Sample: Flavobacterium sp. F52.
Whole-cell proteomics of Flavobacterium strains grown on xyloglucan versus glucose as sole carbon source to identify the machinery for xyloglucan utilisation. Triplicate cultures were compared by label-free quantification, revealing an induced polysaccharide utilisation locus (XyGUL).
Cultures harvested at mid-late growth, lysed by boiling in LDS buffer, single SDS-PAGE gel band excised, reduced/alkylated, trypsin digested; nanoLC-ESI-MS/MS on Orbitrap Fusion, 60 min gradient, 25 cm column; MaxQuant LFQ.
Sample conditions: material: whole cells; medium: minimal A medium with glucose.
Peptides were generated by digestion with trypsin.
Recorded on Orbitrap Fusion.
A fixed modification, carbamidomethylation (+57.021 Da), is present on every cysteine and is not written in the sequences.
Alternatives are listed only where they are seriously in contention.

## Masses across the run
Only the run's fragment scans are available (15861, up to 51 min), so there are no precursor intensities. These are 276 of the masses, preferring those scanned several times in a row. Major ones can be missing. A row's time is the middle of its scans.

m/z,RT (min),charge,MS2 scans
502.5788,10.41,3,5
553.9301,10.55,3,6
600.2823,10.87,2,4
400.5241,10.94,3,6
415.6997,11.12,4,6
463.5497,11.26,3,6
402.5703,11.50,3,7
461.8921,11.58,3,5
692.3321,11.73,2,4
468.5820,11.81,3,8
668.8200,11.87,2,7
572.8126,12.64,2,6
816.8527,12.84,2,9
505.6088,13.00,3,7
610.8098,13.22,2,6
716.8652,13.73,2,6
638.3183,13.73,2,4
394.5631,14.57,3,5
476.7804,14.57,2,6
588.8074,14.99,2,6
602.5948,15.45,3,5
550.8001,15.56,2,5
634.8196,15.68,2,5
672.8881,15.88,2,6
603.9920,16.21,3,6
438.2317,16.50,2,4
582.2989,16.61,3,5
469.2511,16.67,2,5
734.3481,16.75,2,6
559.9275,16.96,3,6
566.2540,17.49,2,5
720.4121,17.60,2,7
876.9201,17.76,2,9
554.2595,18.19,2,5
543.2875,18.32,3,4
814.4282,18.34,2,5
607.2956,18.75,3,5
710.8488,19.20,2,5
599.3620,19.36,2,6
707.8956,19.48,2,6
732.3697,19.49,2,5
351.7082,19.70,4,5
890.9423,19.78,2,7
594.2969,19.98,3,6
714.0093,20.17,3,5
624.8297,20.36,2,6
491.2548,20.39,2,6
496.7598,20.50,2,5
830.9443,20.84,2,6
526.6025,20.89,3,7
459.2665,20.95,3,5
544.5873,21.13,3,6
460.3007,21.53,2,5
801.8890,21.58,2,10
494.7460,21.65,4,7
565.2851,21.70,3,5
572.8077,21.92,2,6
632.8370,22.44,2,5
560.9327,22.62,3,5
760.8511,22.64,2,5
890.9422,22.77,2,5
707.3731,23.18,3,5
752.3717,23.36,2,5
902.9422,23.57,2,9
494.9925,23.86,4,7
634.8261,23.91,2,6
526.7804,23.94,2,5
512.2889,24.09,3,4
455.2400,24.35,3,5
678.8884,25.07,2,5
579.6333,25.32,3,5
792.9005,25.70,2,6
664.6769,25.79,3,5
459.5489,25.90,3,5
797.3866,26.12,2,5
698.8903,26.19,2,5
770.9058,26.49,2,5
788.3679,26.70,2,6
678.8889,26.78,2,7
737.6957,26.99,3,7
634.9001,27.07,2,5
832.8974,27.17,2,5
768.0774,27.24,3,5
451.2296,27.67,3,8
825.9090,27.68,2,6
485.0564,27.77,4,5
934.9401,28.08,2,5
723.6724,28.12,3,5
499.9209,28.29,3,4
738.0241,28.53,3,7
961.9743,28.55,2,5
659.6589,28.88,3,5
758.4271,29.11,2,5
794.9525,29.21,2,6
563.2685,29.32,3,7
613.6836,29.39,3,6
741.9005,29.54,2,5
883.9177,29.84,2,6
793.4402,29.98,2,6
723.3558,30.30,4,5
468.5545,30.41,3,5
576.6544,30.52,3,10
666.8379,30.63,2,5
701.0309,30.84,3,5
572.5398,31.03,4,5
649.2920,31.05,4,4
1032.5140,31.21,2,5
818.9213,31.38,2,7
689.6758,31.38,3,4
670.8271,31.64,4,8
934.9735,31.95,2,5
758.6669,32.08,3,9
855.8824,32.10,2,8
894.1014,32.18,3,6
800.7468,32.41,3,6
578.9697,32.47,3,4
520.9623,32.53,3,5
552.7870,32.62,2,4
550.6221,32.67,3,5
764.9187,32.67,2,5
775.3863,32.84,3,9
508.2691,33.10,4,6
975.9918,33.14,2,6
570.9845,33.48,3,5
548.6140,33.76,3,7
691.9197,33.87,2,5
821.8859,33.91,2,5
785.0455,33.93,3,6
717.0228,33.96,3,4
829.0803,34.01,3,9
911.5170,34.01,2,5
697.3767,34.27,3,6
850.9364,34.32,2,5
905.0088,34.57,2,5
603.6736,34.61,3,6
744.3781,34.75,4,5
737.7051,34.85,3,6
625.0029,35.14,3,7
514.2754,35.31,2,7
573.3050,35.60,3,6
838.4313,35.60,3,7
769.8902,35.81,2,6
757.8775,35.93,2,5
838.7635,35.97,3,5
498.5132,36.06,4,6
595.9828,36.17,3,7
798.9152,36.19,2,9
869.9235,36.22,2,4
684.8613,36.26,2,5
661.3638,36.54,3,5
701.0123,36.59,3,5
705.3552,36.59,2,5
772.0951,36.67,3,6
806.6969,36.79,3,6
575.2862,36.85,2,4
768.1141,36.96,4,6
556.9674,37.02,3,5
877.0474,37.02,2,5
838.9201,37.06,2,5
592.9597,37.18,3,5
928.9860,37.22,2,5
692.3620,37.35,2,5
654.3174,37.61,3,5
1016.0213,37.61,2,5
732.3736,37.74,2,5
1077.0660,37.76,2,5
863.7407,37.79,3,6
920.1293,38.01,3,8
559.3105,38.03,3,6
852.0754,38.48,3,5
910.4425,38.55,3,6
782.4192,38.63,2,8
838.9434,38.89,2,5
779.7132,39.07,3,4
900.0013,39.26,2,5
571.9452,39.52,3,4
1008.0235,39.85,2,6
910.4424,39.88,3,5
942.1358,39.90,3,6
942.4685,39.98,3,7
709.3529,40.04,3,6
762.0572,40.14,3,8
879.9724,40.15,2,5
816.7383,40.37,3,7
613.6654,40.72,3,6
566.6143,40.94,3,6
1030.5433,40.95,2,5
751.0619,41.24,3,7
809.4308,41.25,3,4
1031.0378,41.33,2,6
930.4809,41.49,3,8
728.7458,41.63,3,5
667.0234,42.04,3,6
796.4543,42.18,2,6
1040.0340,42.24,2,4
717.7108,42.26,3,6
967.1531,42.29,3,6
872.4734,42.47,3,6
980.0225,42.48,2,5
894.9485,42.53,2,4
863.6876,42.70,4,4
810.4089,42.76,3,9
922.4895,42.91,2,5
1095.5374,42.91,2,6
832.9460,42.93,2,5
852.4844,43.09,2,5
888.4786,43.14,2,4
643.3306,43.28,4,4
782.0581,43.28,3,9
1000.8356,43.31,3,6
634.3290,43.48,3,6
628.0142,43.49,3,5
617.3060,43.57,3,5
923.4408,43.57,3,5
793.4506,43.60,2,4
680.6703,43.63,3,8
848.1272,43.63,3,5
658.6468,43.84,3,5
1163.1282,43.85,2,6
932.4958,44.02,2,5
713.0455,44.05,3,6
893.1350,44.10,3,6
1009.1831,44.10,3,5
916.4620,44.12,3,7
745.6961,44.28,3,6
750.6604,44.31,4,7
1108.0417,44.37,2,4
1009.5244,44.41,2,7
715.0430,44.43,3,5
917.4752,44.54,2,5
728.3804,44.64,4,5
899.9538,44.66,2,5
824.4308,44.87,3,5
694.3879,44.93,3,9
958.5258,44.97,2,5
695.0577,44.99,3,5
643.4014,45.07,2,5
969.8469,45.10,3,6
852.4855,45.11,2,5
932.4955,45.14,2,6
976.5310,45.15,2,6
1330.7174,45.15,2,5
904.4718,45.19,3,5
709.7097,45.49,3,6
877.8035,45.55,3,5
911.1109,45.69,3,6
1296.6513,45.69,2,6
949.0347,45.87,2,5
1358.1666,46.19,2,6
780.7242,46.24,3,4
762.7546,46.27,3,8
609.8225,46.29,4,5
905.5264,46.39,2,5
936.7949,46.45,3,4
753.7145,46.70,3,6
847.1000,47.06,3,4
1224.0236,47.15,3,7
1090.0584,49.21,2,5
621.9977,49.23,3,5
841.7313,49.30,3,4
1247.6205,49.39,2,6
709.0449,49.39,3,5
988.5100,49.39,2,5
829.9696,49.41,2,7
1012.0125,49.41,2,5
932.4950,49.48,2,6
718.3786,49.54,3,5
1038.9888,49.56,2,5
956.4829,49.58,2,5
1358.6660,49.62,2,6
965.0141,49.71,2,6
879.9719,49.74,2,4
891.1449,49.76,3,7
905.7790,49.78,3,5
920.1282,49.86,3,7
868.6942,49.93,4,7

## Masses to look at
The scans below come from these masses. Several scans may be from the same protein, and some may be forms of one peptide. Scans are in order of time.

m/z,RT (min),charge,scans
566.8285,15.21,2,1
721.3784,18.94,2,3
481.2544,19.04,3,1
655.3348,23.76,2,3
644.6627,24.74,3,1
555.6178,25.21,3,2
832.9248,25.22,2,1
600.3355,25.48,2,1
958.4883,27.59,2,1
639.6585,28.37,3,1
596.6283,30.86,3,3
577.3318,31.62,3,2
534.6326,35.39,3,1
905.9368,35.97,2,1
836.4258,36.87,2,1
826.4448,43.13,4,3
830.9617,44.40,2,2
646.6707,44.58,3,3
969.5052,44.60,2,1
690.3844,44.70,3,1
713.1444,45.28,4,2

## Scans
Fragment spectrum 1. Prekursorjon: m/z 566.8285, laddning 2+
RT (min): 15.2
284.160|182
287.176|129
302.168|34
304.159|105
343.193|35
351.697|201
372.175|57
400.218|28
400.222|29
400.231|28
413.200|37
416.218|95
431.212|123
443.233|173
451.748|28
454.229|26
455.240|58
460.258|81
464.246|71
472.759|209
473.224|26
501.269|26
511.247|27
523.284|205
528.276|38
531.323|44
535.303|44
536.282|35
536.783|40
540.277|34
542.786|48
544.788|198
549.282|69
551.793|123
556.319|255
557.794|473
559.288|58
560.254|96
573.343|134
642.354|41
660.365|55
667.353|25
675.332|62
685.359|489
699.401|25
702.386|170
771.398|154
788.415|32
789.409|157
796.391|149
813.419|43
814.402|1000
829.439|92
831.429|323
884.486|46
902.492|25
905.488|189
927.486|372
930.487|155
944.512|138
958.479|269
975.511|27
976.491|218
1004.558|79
Best match: KVGDVVTVSTK (prob. 90%)
Source protein: Trigger factor domain-containing protein (NU08_4055, A0A444VU77, Flavobacterium anhuiense)
What each peak is:
535.303,y5
905.488,y9
1004.558,y10
400.218,b4
699.401,b7

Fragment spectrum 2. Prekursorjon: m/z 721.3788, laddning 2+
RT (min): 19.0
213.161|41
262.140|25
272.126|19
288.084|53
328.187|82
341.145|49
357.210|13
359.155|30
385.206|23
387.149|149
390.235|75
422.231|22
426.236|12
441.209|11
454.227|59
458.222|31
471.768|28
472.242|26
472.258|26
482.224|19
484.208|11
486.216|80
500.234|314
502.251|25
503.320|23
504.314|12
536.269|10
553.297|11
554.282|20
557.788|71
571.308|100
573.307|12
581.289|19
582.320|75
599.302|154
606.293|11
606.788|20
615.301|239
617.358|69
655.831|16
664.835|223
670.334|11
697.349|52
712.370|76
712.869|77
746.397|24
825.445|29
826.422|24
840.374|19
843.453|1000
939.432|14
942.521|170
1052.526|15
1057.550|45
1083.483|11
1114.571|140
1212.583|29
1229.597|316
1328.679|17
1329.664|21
Best match: IVDGDVPENLKDK (prob. 99%)
Source protein: a variant or close relative of Chaperone protein ClpB (clpB, A0ABY0LRG0, Flavobacterium anhuiense)
What each peak is:
262.140,y2
390.235,y3
503.320,y4
617.358,y5
746.397,y6
843.453,y7
422.231,y7^2
942.521,y8
471.768,y8^2
1057.550,y9
1114.571,y10
557.788,y10^2
1229.597,y11
615.301,y11^2
1328.679,y12
664.835,y12^2
213.161,b2
328.187,b3
385.206,b4
500.234,b5
599.302,b6
939.432,b9
1052.526,b10
825.445,y7-18
826.422,y7-17
1212.583,y11-17
606.293,y11-18^2
606.788,y11-17^2
655.831,y12-18^2
482.224,b5-18
581.289,b6-18
357.210,a4
472.242,a5
571.308,a6
712.370,precursor-18^2
712.869,precursor-17^2
272.126,int(VDG)
288.084,int(DGD)
341.145,int(PEN)
387.149,int(VDGD)
454.227,int(PENL)
582.320,int(PENLK)
697.349,int(PENLKD)

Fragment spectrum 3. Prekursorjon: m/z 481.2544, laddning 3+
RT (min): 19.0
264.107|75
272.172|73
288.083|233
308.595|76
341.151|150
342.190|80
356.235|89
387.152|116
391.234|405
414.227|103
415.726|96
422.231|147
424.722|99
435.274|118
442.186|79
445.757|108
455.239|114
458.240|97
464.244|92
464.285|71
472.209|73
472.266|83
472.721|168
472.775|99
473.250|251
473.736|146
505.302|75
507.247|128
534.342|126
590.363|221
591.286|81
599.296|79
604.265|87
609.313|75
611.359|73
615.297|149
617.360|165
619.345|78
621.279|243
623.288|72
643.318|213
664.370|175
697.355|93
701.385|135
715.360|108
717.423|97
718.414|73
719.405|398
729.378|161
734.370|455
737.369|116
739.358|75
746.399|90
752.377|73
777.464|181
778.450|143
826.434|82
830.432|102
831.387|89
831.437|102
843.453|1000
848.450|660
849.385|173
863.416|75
Same neutral mass as scan 2, at another charge and at about the same time. Shared peaks include that scan's b6, y5, y6, y7, y7^2 and y11^2.
Best match: IVDGDVPENLKDK (prob. 90%)
Source protein: a variant or close relative of Chaperone protein ClpB (clpB, A0ABY0LRG0, Flavobacterium anhuiense)
What each peak is:
617.360,y5
746.399,y6
843.453,y7
422.231,y7^2
615.297,y11^2
599.296,b6
729.378,y6-17
826.434,y7-17

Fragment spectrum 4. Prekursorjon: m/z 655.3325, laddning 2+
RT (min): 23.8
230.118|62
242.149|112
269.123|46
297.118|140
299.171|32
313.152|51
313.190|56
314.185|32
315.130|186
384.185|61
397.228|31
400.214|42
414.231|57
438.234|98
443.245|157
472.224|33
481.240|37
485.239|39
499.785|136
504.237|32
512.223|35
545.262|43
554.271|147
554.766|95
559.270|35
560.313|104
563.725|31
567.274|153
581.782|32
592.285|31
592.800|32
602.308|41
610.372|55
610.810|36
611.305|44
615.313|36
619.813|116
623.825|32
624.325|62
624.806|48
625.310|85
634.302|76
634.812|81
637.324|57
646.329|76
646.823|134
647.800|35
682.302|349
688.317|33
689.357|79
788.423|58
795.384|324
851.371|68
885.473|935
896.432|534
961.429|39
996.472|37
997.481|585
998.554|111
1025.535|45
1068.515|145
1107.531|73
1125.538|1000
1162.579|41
Best match: AIGATTLDEYQK (prob. 99%)
Source protein: Chaperone protein ClpB (clpB, A0ABY0LRG0, Flavobacterium anhuiense)
What each peak is:
438.234,y3
567.274,y4
682.302,y5
795.384,y6
896.432,y7
997.481,y8
1068.515,y9
1125.538,y10
619.813,y11^2
242.149,b3
414.231,b5
1107.531,y10-18
554.271,y10-18^2
554.766,y10-17^2
610.810,y11-18^2
611.305,y11-17^2
646.329,precursor-18^2
646.823,precursor-17^2

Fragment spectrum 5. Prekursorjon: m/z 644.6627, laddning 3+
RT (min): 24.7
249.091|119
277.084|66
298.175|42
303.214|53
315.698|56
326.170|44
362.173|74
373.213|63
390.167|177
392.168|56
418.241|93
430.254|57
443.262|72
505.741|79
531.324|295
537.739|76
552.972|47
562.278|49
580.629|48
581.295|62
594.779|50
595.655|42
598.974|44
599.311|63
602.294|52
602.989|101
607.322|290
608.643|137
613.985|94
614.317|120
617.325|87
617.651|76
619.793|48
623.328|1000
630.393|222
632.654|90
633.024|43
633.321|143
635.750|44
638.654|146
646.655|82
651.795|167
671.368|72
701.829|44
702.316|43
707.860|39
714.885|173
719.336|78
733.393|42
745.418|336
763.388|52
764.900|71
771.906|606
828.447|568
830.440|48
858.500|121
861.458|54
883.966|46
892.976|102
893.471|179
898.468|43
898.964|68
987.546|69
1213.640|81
Best match: M[+15.9949]EINSKPEELDVLDRK (prob. 99%)
Source protein: Chaperone protein ClpB (clpB, A0ABY0LRG0, Flavobacterium anhuiense)
What each peak is:
303.214,y2
418.241,y3
531.324,y4
630.393,y5
315.698,y5^2
745.418,y6
373.213,y6^2
858.500,y7
987.546,y8
1213.640,y10
607.322,y10^2
671.368,y11^2
714.885,y12^2
771.906,y13^2
828.447,y14^2
892.976,y15^2
277.084,b2
390.167,b3
719.336,b6
537.739,b9^2
651.795,b11^2
763.388,y13-17^2
883.966,y15-18^2
326.170,b3-64
702.316,b6-17
249.091,a2
362.173,a3
623.328,precursor-64^3
638.654,precursor-18^3
443.262,int(INSK)
893.471,y15^2 iso1

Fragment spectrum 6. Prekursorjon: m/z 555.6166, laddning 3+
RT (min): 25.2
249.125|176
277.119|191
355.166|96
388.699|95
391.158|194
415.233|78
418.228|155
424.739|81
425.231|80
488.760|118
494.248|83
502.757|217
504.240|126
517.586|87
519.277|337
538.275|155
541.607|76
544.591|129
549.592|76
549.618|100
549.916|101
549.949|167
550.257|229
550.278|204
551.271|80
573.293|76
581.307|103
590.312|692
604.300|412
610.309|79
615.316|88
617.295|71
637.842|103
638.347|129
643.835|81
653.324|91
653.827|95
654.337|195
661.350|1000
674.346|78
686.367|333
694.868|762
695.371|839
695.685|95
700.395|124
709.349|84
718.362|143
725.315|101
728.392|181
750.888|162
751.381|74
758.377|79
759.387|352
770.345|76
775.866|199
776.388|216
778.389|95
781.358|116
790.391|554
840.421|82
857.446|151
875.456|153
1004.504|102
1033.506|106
Best match: FENLKGSVEAATEAAK (prob. 99%)
Source protein: Chaperone protein ClpB (clpB, A0ABY0LRG0, Flavobacterium anhuiense)
What each peak is:
418.228,y4
519.277,y5
590.312,y6
661.350,y7
790.391,y8
488.760,y10^2
1033.506,y11
581.307,y12^2
637.842,y13^2
694.868,y14^2
759.387,y15^2
277.119,b2
391.158,b3
504.240,b4
776.388,b7
388.699,b7^2
875.456,b8
1004.504,b9
502.757,b9^2
538.275,b10^2
573.293,y6-17
686.367,y14-17^2
750.888,y15-17^2
615.316,b5-17
758.377,b7-18
857.446,b8-18
494.248,b9-17^2
249.125,a2
549.618,precursor-18^3
549.949,precursor-17^3
550.278,precursor-17^3 iso1
638.347,y13^2 iso1
695.371,y14^2 iso1

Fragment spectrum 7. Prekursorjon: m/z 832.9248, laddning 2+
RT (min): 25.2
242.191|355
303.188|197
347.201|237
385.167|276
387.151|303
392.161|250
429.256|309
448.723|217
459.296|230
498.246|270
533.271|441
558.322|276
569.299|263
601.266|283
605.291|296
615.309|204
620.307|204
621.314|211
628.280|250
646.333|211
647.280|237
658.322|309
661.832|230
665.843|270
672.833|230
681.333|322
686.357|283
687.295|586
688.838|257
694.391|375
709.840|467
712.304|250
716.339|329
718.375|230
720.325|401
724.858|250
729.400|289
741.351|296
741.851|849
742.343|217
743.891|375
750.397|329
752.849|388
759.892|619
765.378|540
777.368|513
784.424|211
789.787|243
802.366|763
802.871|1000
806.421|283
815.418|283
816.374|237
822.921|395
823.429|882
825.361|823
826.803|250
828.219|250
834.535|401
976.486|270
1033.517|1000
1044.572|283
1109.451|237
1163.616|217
Best match: FENLKGSVEAATEAAK (prob. 60%)
Source protein: Chaperone protein ClpB (clpB, A0ABY0LRG0, Flavobacterium anhuiense), if the peptide is right
What each peak is:
976.486,y10
1033.517,y11
688.838,b13^2
686.357,y14-17^2
750.397,y15-18^2
615.309,b5-17

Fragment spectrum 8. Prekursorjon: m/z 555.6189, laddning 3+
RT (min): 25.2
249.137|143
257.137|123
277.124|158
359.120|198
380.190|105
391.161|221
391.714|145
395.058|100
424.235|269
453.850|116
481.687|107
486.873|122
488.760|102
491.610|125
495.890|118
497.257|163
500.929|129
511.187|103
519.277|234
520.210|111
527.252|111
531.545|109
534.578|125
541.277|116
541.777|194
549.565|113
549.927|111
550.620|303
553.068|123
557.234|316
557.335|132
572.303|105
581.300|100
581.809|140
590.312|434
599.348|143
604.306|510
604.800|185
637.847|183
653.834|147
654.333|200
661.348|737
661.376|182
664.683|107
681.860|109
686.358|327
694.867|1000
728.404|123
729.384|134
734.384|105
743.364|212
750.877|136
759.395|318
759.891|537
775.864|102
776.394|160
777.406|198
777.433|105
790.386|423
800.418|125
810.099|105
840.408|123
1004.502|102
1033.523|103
The same precursor as scan 6 and at about the same time. The peaks in common include that scan's y7, y8, y10^2, y11, y12^2, y13^2, y14^2 and y15^2.
Best match: FENLKGSVEAATEAAK (prob. 99%)
Source protein: Chaperone protein ClpB (clpB, A0ABY0LRG0, Flavobacterium anhuiense)
What each peak is:
519.277,y5
590.312,y6
661.348,y7
790.386,y8
488.760,y10^2
1033.523,y11
581.300,y12^2
637.847,y13^2
694.867,y14^2
759.395,y15^2
391.161,b3
776.394,b7
1004.502,b9
572.303,y6-18
686.358,y14-17^2
380.190,b7-17^2
750.877,b15-18^2
759.891,y15^2 iso1

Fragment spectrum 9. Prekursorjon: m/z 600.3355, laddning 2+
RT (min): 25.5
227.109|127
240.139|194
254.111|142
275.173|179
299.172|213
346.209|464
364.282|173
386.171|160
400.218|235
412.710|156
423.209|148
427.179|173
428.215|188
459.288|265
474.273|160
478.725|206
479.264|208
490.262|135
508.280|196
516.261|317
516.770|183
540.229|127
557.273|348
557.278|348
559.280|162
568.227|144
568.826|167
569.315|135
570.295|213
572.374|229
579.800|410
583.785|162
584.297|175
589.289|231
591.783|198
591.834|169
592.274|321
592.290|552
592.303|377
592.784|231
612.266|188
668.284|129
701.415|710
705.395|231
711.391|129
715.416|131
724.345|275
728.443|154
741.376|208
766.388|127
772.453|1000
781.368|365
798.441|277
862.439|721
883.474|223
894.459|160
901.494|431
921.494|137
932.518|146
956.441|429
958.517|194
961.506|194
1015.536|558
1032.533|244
Best match: ALNEAEIIAQK (prob. 99%)
Source protein: Chaperone protein ClpB (clpB, A0ABY0LRG0, Flavobacterium anhuiense)
What each peak is:
275.173,y2
346.209,y3
459.288,y4
572.374,y5
701.415,y6
772.453,y7
901.494,y8
1015.536,y9
508.280,y9^2
299.172,b3
428.215,b4
741.376,b7
883.474,y8-18
724.345,b7-17
400.218,a4

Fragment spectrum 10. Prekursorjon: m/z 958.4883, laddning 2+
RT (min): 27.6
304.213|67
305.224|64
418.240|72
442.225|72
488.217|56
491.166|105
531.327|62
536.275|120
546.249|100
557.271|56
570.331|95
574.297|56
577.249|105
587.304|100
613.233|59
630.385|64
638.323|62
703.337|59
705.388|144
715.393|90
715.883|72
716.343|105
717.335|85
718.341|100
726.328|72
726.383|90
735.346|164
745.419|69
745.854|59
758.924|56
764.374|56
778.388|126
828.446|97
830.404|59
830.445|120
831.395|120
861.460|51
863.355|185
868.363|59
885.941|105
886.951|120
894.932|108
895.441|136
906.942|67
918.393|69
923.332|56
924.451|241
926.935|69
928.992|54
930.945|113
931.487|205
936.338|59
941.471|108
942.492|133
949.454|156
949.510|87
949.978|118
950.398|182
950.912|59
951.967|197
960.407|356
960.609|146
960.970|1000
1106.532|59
Relative to scan 5, the neutral mass is about 16.00 Da lighter. Recurring here: scan 5's y3, y4, y5, y6 and y14^2. Shifted by that mass: that scan's b6 to 703.337.
Best match: MEINSKPEELDVLDRK (prob. 90%)
Source protein: Chaperone protein ClpB (clpB, A0ABY0LRG0, Flavobacterium anhuiense)
What each peak is:
418.240,y3
531.327,y4
630.385,y5
745.419,y6
828.446,y14^2
488.217,b4
703.337,b6
949.978,precursor-17^2

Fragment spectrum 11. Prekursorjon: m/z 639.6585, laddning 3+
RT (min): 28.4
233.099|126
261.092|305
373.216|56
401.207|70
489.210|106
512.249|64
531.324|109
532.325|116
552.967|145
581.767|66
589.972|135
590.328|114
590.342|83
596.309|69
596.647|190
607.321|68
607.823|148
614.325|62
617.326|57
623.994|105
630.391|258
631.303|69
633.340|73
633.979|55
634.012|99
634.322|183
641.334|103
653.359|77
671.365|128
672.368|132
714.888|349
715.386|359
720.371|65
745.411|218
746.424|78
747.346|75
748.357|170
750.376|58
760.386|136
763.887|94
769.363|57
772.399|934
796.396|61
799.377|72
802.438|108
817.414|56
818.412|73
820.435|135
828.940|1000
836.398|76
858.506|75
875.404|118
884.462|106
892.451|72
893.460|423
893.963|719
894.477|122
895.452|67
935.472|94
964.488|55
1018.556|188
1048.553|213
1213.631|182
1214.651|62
Compared with scan 10, this peptide measures about 0.99 Da heavier. Shared peaks include that scan's y4, y5 and y6. Moved by the same mass, divided by the ion's charge: scan 10's b4 to 489.210, y14^2 to 828.940.
Best match: MEIN[+0.9840]SKPEELDVLDRK (prob. 98%)
Source protein: Chaperone protein ClpB (clpB, A0ABY0LRG0, Flavobacterium anhuiense)
What each peak is:
531.324,y4
630.391,y5
745.411,y6
373.216,y6^2
858.506,y7
1213.631,y10
607.321,y10^2
671.365,y11^2
714.888,y12^2
772.399,y13^2
828.940,y14^2
552.967,y14^3
893.460,y15^2
261.092,b2
489.210,b4
750.376,b13^2
401.207,y3-17
763.887,y13-17^2
820.435,y14-17^2
884.462,y15-18^2
799.377,b14-17^2
233.099,a2
633.979,precursor-17^3
715.386,y12^2 iso1
893.963,y15^2 iso1

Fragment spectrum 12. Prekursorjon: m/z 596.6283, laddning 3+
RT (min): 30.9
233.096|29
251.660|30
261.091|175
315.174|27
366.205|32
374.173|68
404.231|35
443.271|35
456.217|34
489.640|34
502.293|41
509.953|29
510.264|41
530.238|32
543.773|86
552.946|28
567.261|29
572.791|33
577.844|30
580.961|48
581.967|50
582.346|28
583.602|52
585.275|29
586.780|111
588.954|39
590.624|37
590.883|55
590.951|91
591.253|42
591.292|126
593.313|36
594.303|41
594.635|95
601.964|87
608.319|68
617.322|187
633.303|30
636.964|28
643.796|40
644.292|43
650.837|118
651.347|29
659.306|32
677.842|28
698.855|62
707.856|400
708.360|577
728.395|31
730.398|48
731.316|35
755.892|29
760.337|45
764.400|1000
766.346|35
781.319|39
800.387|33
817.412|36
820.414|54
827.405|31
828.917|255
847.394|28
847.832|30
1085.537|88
Relative to scan 10, this peptide measures about 128.10 Da lighter. Moved by the same mass, divided by the ion's charge: scan 10's y5 to 502.293 (y4 here), y6 to 617.322 (y5 here), y14^2 to 764.400 (y13^2 here).
Best match: MEINSKPEELDVLDR (prob. 99%)
Source protein: Chaperone protein ClpB (clpB, A0ABY0LRG0, Flavobacterium anhuiense)
What each peak is:
502.293,y4
617.322,y5
730.398,y6
1085.537,y9
650.837,y11^2
707.856,y12^2
764.400,y13^2
828.917,y14^2
552.946,y14^3
261.091,b2
374.173,b3
800.387,b7
643.796,b11^2
698.855,y12-18^2
755.892,y13-17^2
820.414,y14-17^2
456.217,b8-18^2
233.096,a2
590.624,precursor-18^3
590.951,precursor-17^3
644.292,b11^2 iso1
708.360,y12^2 iso1

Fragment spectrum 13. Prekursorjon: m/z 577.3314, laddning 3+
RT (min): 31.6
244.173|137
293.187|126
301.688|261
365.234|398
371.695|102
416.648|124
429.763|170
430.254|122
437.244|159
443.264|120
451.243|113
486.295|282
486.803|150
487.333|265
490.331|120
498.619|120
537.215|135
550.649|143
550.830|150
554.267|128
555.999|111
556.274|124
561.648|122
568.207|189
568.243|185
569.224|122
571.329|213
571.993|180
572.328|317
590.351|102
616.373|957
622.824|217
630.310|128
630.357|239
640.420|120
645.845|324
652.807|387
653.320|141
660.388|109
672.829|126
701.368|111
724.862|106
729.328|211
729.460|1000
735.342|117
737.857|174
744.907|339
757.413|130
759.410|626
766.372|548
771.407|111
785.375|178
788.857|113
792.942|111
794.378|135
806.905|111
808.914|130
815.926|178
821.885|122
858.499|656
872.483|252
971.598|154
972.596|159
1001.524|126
Best match: KIM[+15.9949]QIEIEIEAIKR (prob. 50%); or KIM[+15.9949]QLEIEIEAIKR (prob. 50%)
The I/L forms fit the peaks equally well.
Source protein: Chaperone protein ClpB (clpB, A0ABY0LRG0, Flavobacterium anhuiense)
What each peak is (top candidate):
487.333,y4
244.173,y4^2
616.373,y5
729.460,y6
365.234,y6^2
858.499,y7
429.763,y7^2
971.598,y8
486.295,y8^2
550.830,y9^2
744.907,y12^2
630.357,b5
759.410,b6
872.483,b7
1001.524,b8
792.942,y13-17^2
371.695,b6-17^2
555.999,precursor-64^3
571.329,precursor-18^3
972.596,y8 iso1

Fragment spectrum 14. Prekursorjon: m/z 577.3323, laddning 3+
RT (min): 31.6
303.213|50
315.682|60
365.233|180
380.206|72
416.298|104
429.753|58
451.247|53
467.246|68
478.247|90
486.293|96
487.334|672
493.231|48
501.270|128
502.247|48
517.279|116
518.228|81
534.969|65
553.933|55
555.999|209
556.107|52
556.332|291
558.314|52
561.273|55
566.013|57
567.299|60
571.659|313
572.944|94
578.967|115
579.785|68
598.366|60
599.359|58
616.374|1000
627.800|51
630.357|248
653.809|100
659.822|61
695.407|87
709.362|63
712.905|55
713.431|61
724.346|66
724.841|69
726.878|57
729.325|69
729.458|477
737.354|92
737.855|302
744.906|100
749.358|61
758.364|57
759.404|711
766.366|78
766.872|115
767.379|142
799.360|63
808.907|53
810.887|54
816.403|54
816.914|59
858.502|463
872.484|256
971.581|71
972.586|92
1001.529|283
Best match: KIM[+15.9949]QIEIEIEAIKR (prob. 50%); or KIM[+15.9949]QLEIEIEAIKR (prob. 50%)
The I/L forms fit the peaks equally well.
Source protein: Chaperone protein ClpB (clpB, A0ABY0LRG0, Flavobacterium anhuiense)
What each peak is (top candidate):
303.213,y2
416.298,y3
487.334,y4
616.374,y5
729.458,y6
365.233,y6^2
858.502,y7
429.753,y7^2
971.581,y8
486.293,y8^2
744.906,y12^2
517.279,b4
630.357,b5
315.682,b5^2
759.404,b6
380.206,b6^2
872.484,b7
1001.529,b8
501.270,b8^2
598.366,y5-18
712.905,y12-64^2
695.407,b6-64
555.999,precursor-64^3
571.659,precursor-17^3
518.228,int(M[+15.9949]QIE)
556.332,precursor-64^3 iso1

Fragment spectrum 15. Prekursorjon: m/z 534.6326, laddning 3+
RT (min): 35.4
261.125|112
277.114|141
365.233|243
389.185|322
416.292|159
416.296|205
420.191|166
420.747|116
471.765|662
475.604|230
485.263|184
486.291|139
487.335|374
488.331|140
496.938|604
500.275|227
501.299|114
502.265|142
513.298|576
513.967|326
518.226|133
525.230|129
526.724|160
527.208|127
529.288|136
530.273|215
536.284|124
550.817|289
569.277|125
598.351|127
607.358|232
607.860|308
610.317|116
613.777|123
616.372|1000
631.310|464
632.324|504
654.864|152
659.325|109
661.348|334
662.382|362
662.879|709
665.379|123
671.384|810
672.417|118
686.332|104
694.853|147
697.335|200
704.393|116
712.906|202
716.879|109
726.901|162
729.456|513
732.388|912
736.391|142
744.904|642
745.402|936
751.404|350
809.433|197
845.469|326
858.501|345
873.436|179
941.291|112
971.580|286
Best match: IM[+15.9949]QIEIEIEAIKR (prob. 50%); or IM[+15.9949]QLEIEIEAIKR (prob. 50%)
The I/L forms fit the peaks equally well.
Source protein: Chaperone protein ClpB (clpB, A0ABY0LRG0, Flavobacterium anhuiense)
What each peak is (top candidate):
416.296,y3
487.335,y4
616.372,y5
729.456,y6
365.233,y6^2
858.501,y7
971.580,y8
486.291,y8^2
550.817,y9^2
607.358,y10^2
671.384,y11^2
744.904,y12^2
496.938,y12^3
261.125,b2
389.185,b3
502.265,b4
631.310,b5
873.436,b7
420.747,y7-18^2
598.351,y10-18^2
662.382,y11-18^2
662.879,y11-17^2
712.906,y12-64^2
736.391,y12-17^2
809.433,b7-64
513.298,precursor-64^3
518.226,int(M[+15.9949]QIE)
607.860,y10^2 iso1
745.402,y12^2 iso1

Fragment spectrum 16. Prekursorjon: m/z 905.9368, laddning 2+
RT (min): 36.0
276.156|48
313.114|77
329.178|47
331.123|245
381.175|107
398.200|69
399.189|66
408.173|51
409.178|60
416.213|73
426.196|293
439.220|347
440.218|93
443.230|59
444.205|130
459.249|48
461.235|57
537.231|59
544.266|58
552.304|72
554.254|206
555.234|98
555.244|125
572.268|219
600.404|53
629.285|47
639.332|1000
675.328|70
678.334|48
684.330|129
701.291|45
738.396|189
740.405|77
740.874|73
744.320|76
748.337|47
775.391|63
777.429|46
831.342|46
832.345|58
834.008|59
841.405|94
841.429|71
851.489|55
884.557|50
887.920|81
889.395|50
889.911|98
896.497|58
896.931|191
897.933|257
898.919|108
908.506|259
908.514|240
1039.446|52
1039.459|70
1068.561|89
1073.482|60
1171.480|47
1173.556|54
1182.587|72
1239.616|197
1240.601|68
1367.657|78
Best match: ENSLQGDSELVSLYEK (prob. 99%)
Source protein: 3-phosphoshikimate 1-carboxyvinyltransferase (aroA, A0AAC9GI38, Flavobacterium anhuiense)
What each peak is:
276.156,y2
439.220,y3
552.304,y4
639.332,y5
738.396,y6
851.489,y7
1182.587,y10
1239.616,y11
1367.657,y12
684.330,y12^2
740.874,y13^2
841.429,y15^2
331.123,b3
444.205,b4
572.268,b5
629.285,b6
744.320,b7
831.342,b8
1073.482,b10
675.328,y12-18^2
775.391,y14-18^2
313.114,b3-18
426.196,b4-18
554.254,b5-18
555.244,b5-17
416.213,a4
896.931,precursor-18^2

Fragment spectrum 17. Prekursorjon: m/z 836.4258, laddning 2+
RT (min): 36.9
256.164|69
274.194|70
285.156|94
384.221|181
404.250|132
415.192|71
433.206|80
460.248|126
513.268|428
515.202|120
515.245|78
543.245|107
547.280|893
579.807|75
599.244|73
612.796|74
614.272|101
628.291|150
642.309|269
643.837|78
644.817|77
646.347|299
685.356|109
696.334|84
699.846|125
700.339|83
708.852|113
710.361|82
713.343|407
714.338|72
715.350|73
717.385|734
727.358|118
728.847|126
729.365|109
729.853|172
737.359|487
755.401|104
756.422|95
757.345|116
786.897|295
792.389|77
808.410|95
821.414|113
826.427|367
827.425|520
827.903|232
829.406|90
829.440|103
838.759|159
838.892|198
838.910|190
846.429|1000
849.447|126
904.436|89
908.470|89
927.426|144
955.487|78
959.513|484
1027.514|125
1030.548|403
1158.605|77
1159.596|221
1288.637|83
Best match: VVGQEEAIEAVSDAVR (prob. 99%)
Source protein: Chaperone protein ClpB (clpB, A0ABY0LRG0, Flavobacterium anhuiense)
What each peak is:
460.248,y4
547.280,y5
646.347,y6
717.385,y7
846.429,y8
959.513,y9
1030.548,y10
1159.596,y11
1288.637,y12
644.817,y12^2
708.852,y13^2
737.359,y14^2
786.897,y15^2
256.164,b3
384.221,b4
513.268,b5
642.309,b6
713.343,b7
826.427,b8
955.487,b9
829.406,y8-17
699.846,y13-18^2
700.339,y13-17^2
728.847,y14-17^2
808.410,b8-18
827.425,precursor-18^2
827.903,precursor-17^2
285.156,int(VGQ)

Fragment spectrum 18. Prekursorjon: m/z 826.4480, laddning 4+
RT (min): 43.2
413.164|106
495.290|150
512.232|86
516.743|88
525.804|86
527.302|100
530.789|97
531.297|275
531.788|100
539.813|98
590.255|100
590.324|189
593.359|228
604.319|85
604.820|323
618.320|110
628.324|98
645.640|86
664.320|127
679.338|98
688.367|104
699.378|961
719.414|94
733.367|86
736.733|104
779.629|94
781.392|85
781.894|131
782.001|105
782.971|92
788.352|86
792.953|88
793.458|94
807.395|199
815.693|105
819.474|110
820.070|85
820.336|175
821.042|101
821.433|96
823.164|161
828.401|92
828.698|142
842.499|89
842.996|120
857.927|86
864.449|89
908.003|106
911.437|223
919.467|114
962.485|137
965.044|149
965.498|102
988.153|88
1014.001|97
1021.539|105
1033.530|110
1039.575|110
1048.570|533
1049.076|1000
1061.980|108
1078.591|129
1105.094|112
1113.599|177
Best match: GKFGDIVFTIEPADEVDGKVPVGLQFINAVK (prob. 90%)
What each peak is:
819.474,y7
495.290,y9^2
593.359,y11^2
792.953,y15^2
842.499,y16^2
1048.570,y20^2
699.378,y20^3
618.320,b6
864.449,b8
965.498,b9
1078.591,b10
604.319,b11^2
688.367,b13^2
1039.575,y20-18^2
530.789,b10-18^2
531.297,b10-17^2
590.324,a6
413.164,int(EPAD)
512.232,int(PADEV)
793.458,y15^2 iso1
842.996,y16^2 iso1
1049.076,y20^2 iso1

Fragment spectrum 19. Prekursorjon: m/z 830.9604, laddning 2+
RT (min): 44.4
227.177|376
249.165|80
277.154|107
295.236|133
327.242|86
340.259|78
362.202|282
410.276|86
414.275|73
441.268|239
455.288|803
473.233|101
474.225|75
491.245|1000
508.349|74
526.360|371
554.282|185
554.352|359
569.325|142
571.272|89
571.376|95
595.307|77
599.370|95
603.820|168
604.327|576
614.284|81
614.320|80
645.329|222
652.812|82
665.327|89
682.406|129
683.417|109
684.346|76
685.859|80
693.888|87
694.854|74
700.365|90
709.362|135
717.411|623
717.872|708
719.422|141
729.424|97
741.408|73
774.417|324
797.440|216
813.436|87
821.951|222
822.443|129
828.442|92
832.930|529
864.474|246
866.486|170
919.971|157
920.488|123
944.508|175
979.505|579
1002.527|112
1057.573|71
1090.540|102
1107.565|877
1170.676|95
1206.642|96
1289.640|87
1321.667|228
Best match: LLLDVQDFLIENTK (prob. 99%)
Source protein: Trigger factor domain-containing protein (NU08_4055, A0A444VU77, Flavobacterium anhuiense)
What each peak is:
362.202,y3
491.245,y4
604.327,y5
717.411,y6
864.474,y7
979.505,y8
1107.565,y9
554.282,y9^2
1206.642,y10
603.820,y10^2
1321.667,y11
717.872,y12^2
774.417,y13^2
227.177,b2
340.259,b3
455.288,b4
554.352,b5
682.406,b6
797.440,b7
944.508,b8
1057.573,b9
1170.676,b10
473.233,y4-18
474.225,y4-17
1090.540,y9-17
595.307,y10-17^2
652.812,y11-17^2
709.362,y12-17^2
526.360,a5
821.951,precursor-18^2
822.443,precursor-17^2
441.268,int(LLDV)

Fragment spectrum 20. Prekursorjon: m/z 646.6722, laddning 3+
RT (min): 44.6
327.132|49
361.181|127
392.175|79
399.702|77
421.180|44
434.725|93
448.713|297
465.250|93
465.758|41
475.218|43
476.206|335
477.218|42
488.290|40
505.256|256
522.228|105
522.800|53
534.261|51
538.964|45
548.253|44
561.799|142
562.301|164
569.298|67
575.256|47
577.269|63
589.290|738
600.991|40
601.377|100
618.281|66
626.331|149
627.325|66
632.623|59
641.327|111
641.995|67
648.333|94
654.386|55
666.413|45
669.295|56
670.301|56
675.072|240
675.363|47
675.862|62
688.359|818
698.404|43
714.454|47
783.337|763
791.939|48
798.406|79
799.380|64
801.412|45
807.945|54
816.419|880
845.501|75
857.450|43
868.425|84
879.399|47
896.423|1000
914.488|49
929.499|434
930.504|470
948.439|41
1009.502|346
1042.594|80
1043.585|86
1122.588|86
Best match: AHPDTFNILLQVLDEGR (prob. 99%)
Source protein: Chaperone protein ClpB (clpB, A0ABY0LRG0, Flavobacterium anhuiense)
What each peak is:
361.181,y3
476.206,y4
589.290,y5
688.359,y6
816.419,y7
929.499,y8
465.250,y8^2
1042.594,y9
421.180,b4
522.228,b5
669.295,b6
783.337,b7
392.175,b7^2
896.423,b8
448.713,b8^2
1009.502,b9
505.256,b9^2
1122.588,b10
561.799,b10^2
675.363,b12^2
798.406,y7-18
399.702,y7-18^2
879.399,b8-17
868.425,a8
562.301,b10^2 iso1
675.862,b12^2 iso1
930.504,y8 iso1

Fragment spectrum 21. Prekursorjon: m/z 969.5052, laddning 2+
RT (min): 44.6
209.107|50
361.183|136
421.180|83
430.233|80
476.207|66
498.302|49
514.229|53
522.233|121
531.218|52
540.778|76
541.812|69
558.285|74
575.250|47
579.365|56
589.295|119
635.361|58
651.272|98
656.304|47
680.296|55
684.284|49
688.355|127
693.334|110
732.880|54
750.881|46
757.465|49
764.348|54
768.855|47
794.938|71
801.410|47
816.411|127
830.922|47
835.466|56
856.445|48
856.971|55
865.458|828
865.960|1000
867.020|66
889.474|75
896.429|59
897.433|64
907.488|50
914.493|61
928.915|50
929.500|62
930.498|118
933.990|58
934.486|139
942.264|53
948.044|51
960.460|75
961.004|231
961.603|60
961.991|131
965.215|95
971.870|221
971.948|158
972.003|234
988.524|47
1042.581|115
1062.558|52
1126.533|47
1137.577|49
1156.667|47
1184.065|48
The same neutral mass as scan 20, at another charge and at about the same time. Recurring here: scan 20's b8, y3, y4, y5, y6, y7, y8 and y9.
Best match: AHPDTFNILLQVLDEGR (prob. 99%)
Source protein: Chaperone protein ClpB (clpB, A0ABY0LRG0, Flavobacterium anhuiense)
What each peak is:
361.183,y3
476.207,y4
589.295,y5
688.355,y6
816.411,y7
929.500,y8
1042.581,y9
635.361,y11^2
865.458,y15^2
933.990,y16^2
209.107,b2
421.180,b4
522.233,b5
896.429,b8
856.445,y15-18^2
961.004,precursor-17^2
575.250,int(PDTFN)
865.960,y15^2 iso1
897.433,b8 iso1

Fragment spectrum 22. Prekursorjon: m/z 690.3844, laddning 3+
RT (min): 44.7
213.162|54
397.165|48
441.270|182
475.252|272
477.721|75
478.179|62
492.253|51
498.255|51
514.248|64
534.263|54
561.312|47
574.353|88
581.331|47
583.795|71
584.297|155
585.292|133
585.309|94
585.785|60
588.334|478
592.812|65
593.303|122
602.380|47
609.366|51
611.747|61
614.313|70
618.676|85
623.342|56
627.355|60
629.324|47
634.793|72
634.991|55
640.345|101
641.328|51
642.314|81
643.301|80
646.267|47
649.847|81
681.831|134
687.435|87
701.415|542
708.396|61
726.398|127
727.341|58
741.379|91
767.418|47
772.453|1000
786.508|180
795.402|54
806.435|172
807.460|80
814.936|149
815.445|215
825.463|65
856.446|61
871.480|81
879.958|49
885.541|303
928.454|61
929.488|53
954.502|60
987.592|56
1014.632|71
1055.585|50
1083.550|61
Best match: VLIDEPDTESAISILRGIK (prob. 30%)
Source protein: Chaperone protein ClpB (clpB, A0ABY0LRG0, Flavobacterium anhuiense), if the peptide is right
What each peak is:
786.508,y7
814.936,y15^2
213.162,b2
441.270,b4
806.435,y15-17^2
815.445,y15^2 iso1

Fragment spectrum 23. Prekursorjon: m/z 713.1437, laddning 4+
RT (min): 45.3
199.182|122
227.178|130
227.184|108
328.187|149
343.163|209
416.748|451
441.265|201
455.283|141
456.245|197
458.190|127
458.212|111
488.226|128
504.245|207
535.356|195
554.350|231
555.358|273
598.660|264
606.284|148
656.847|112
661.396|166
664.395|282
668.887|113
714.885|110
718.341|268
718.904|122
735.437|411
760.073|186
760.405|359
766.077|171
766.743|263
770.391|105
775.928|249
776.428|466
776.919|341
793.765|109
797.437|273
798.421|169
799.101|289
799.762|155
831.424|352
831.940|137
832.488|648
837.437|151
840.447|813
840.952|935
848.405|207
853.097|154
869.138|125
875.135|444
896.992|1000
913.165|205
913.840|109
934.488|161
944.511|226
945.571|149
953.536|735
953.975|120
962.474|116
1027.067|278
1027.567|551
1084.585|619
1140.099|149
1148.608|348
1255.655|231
Against scan 19, this peptide measures about 1188.64 Da heavier. Recurring here: scan 19's b2, b4, b5, b7 and b8. Moved by the same mass, divided by the ion's charge: scan 19's y9^2 to 1148.608 (y19^2 here).
Best match: LLLDVQDFLIENTKFDLPAEFLKK (prob. 99%)
Source protein: Trigger factor domain-containing protein (NU08_4055, A0A444VU77, Flavobacterium anhuiense)
What each peak is:
535.356,y4
664.395,y5
735.437,y6
832.488,y7
416.748,y7^2
945.571,y8
718.904,y12^2
775.928,y13^2
840.447,y14^2
896.992,y15^2
953.536,y16^2
1027.067,y17^2
1084.585,y18^2
1148.608,y19^2
766.077,y19^3
799.101,y20^3
1255.655,y21^2
837.437,y21^3
875.135,y22^3
227.178,b2
455.283,b4
554.350,b5
797.437,b7
944.511,b8
831.940,y14-17^2
1140.099,y19-17^2
199.182,a2
328.187,int(LDV)
343.163,int(DVQ)
456.245,int(LDVQ)
504.245,int(QDFL)
840.952,y14^2 iso1
1027.567,y17^2 iso1

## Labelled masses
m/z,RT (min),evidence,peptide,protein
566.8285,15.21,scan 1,KVGDVVTVSTK,Trigger factor domain-containing protein (A0A444VU77)
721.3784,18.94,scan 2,IVDGDVPENLKDK,a variant or close relative of clpB
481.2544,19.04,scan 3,IVDGDVPENLKDK,a variant or close relative of clpB
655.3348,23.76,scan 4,AIGATTLDEYQK,clpB
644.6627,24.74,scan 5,M[+15.9949]EINSKPEELDVLDRK,clpB
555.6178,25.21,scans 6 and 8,FENLKGSVEAATEAAK,clpB
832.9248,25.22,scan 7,FENLKGSVEAATEAAK (uncertain),"clpB, if the peptide is right"
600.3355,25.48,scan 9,ALNEAEIIAQK,clpB
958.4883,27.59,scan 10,MEINSKPEELDVLDRK,clpB
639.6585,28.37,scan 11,MEIN[+0.9840]SKPEELDVLDRK,clpB
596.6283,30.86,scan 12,MEINSKPEELDVLDR,clpB
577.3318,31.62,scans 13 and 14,KIM[+15.9949]QIEIEIEAIKR (I or L uncertain),clpB
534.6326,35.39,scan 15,IM[+15.9949]QIEIEIEAIKR (I or L uncertain),clpB
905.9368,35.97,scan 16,ENSLQGDSELVSLYEK,aroA
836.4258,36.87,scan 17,VVGQEEAIEAVSDAVR,clpB
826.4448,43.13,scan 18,GKFGDIVFTIEPADEVDGKVPVGLQFINAVK,-
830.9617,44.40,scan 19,LLLDVQDFLIENTK,Trigger factor domain-containing protein (A0A444VU77)
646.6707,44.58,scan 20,AHPDTFNILLQVLDEGR,clpB
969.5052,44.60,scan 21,AHPDTFNILLQVLDEGR,clpB
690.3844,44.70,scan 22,VLIDEPDTESAISILRGIK (only a guess),"clpB, if the peptide is right"
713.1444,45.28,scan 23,LLLDVQDFLIENTKFDLPAEFLKK,Trigger factor domain-containing protein (A0A444VU77)

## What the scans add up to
- Scans 1, 19 and 23: 3 peptides of Trigger factor domain-containing protein (NU08_4055, A0A444VU77, Flavobacterium anhuiense). These scans cover residues 199-209 and 291-314 of its 440 residues.
- Scans 2, 3, 4, 5, 6, 8, 9, 10, 11, 12, 13, 14, 15, 17, 20 and 21: 10 peptides of Chaperone protein ClpB (clpB, A0ABY0LRG0, Flavobacterium anhuiense) or of its close relatives. Scans 7 and 22 may belong here too.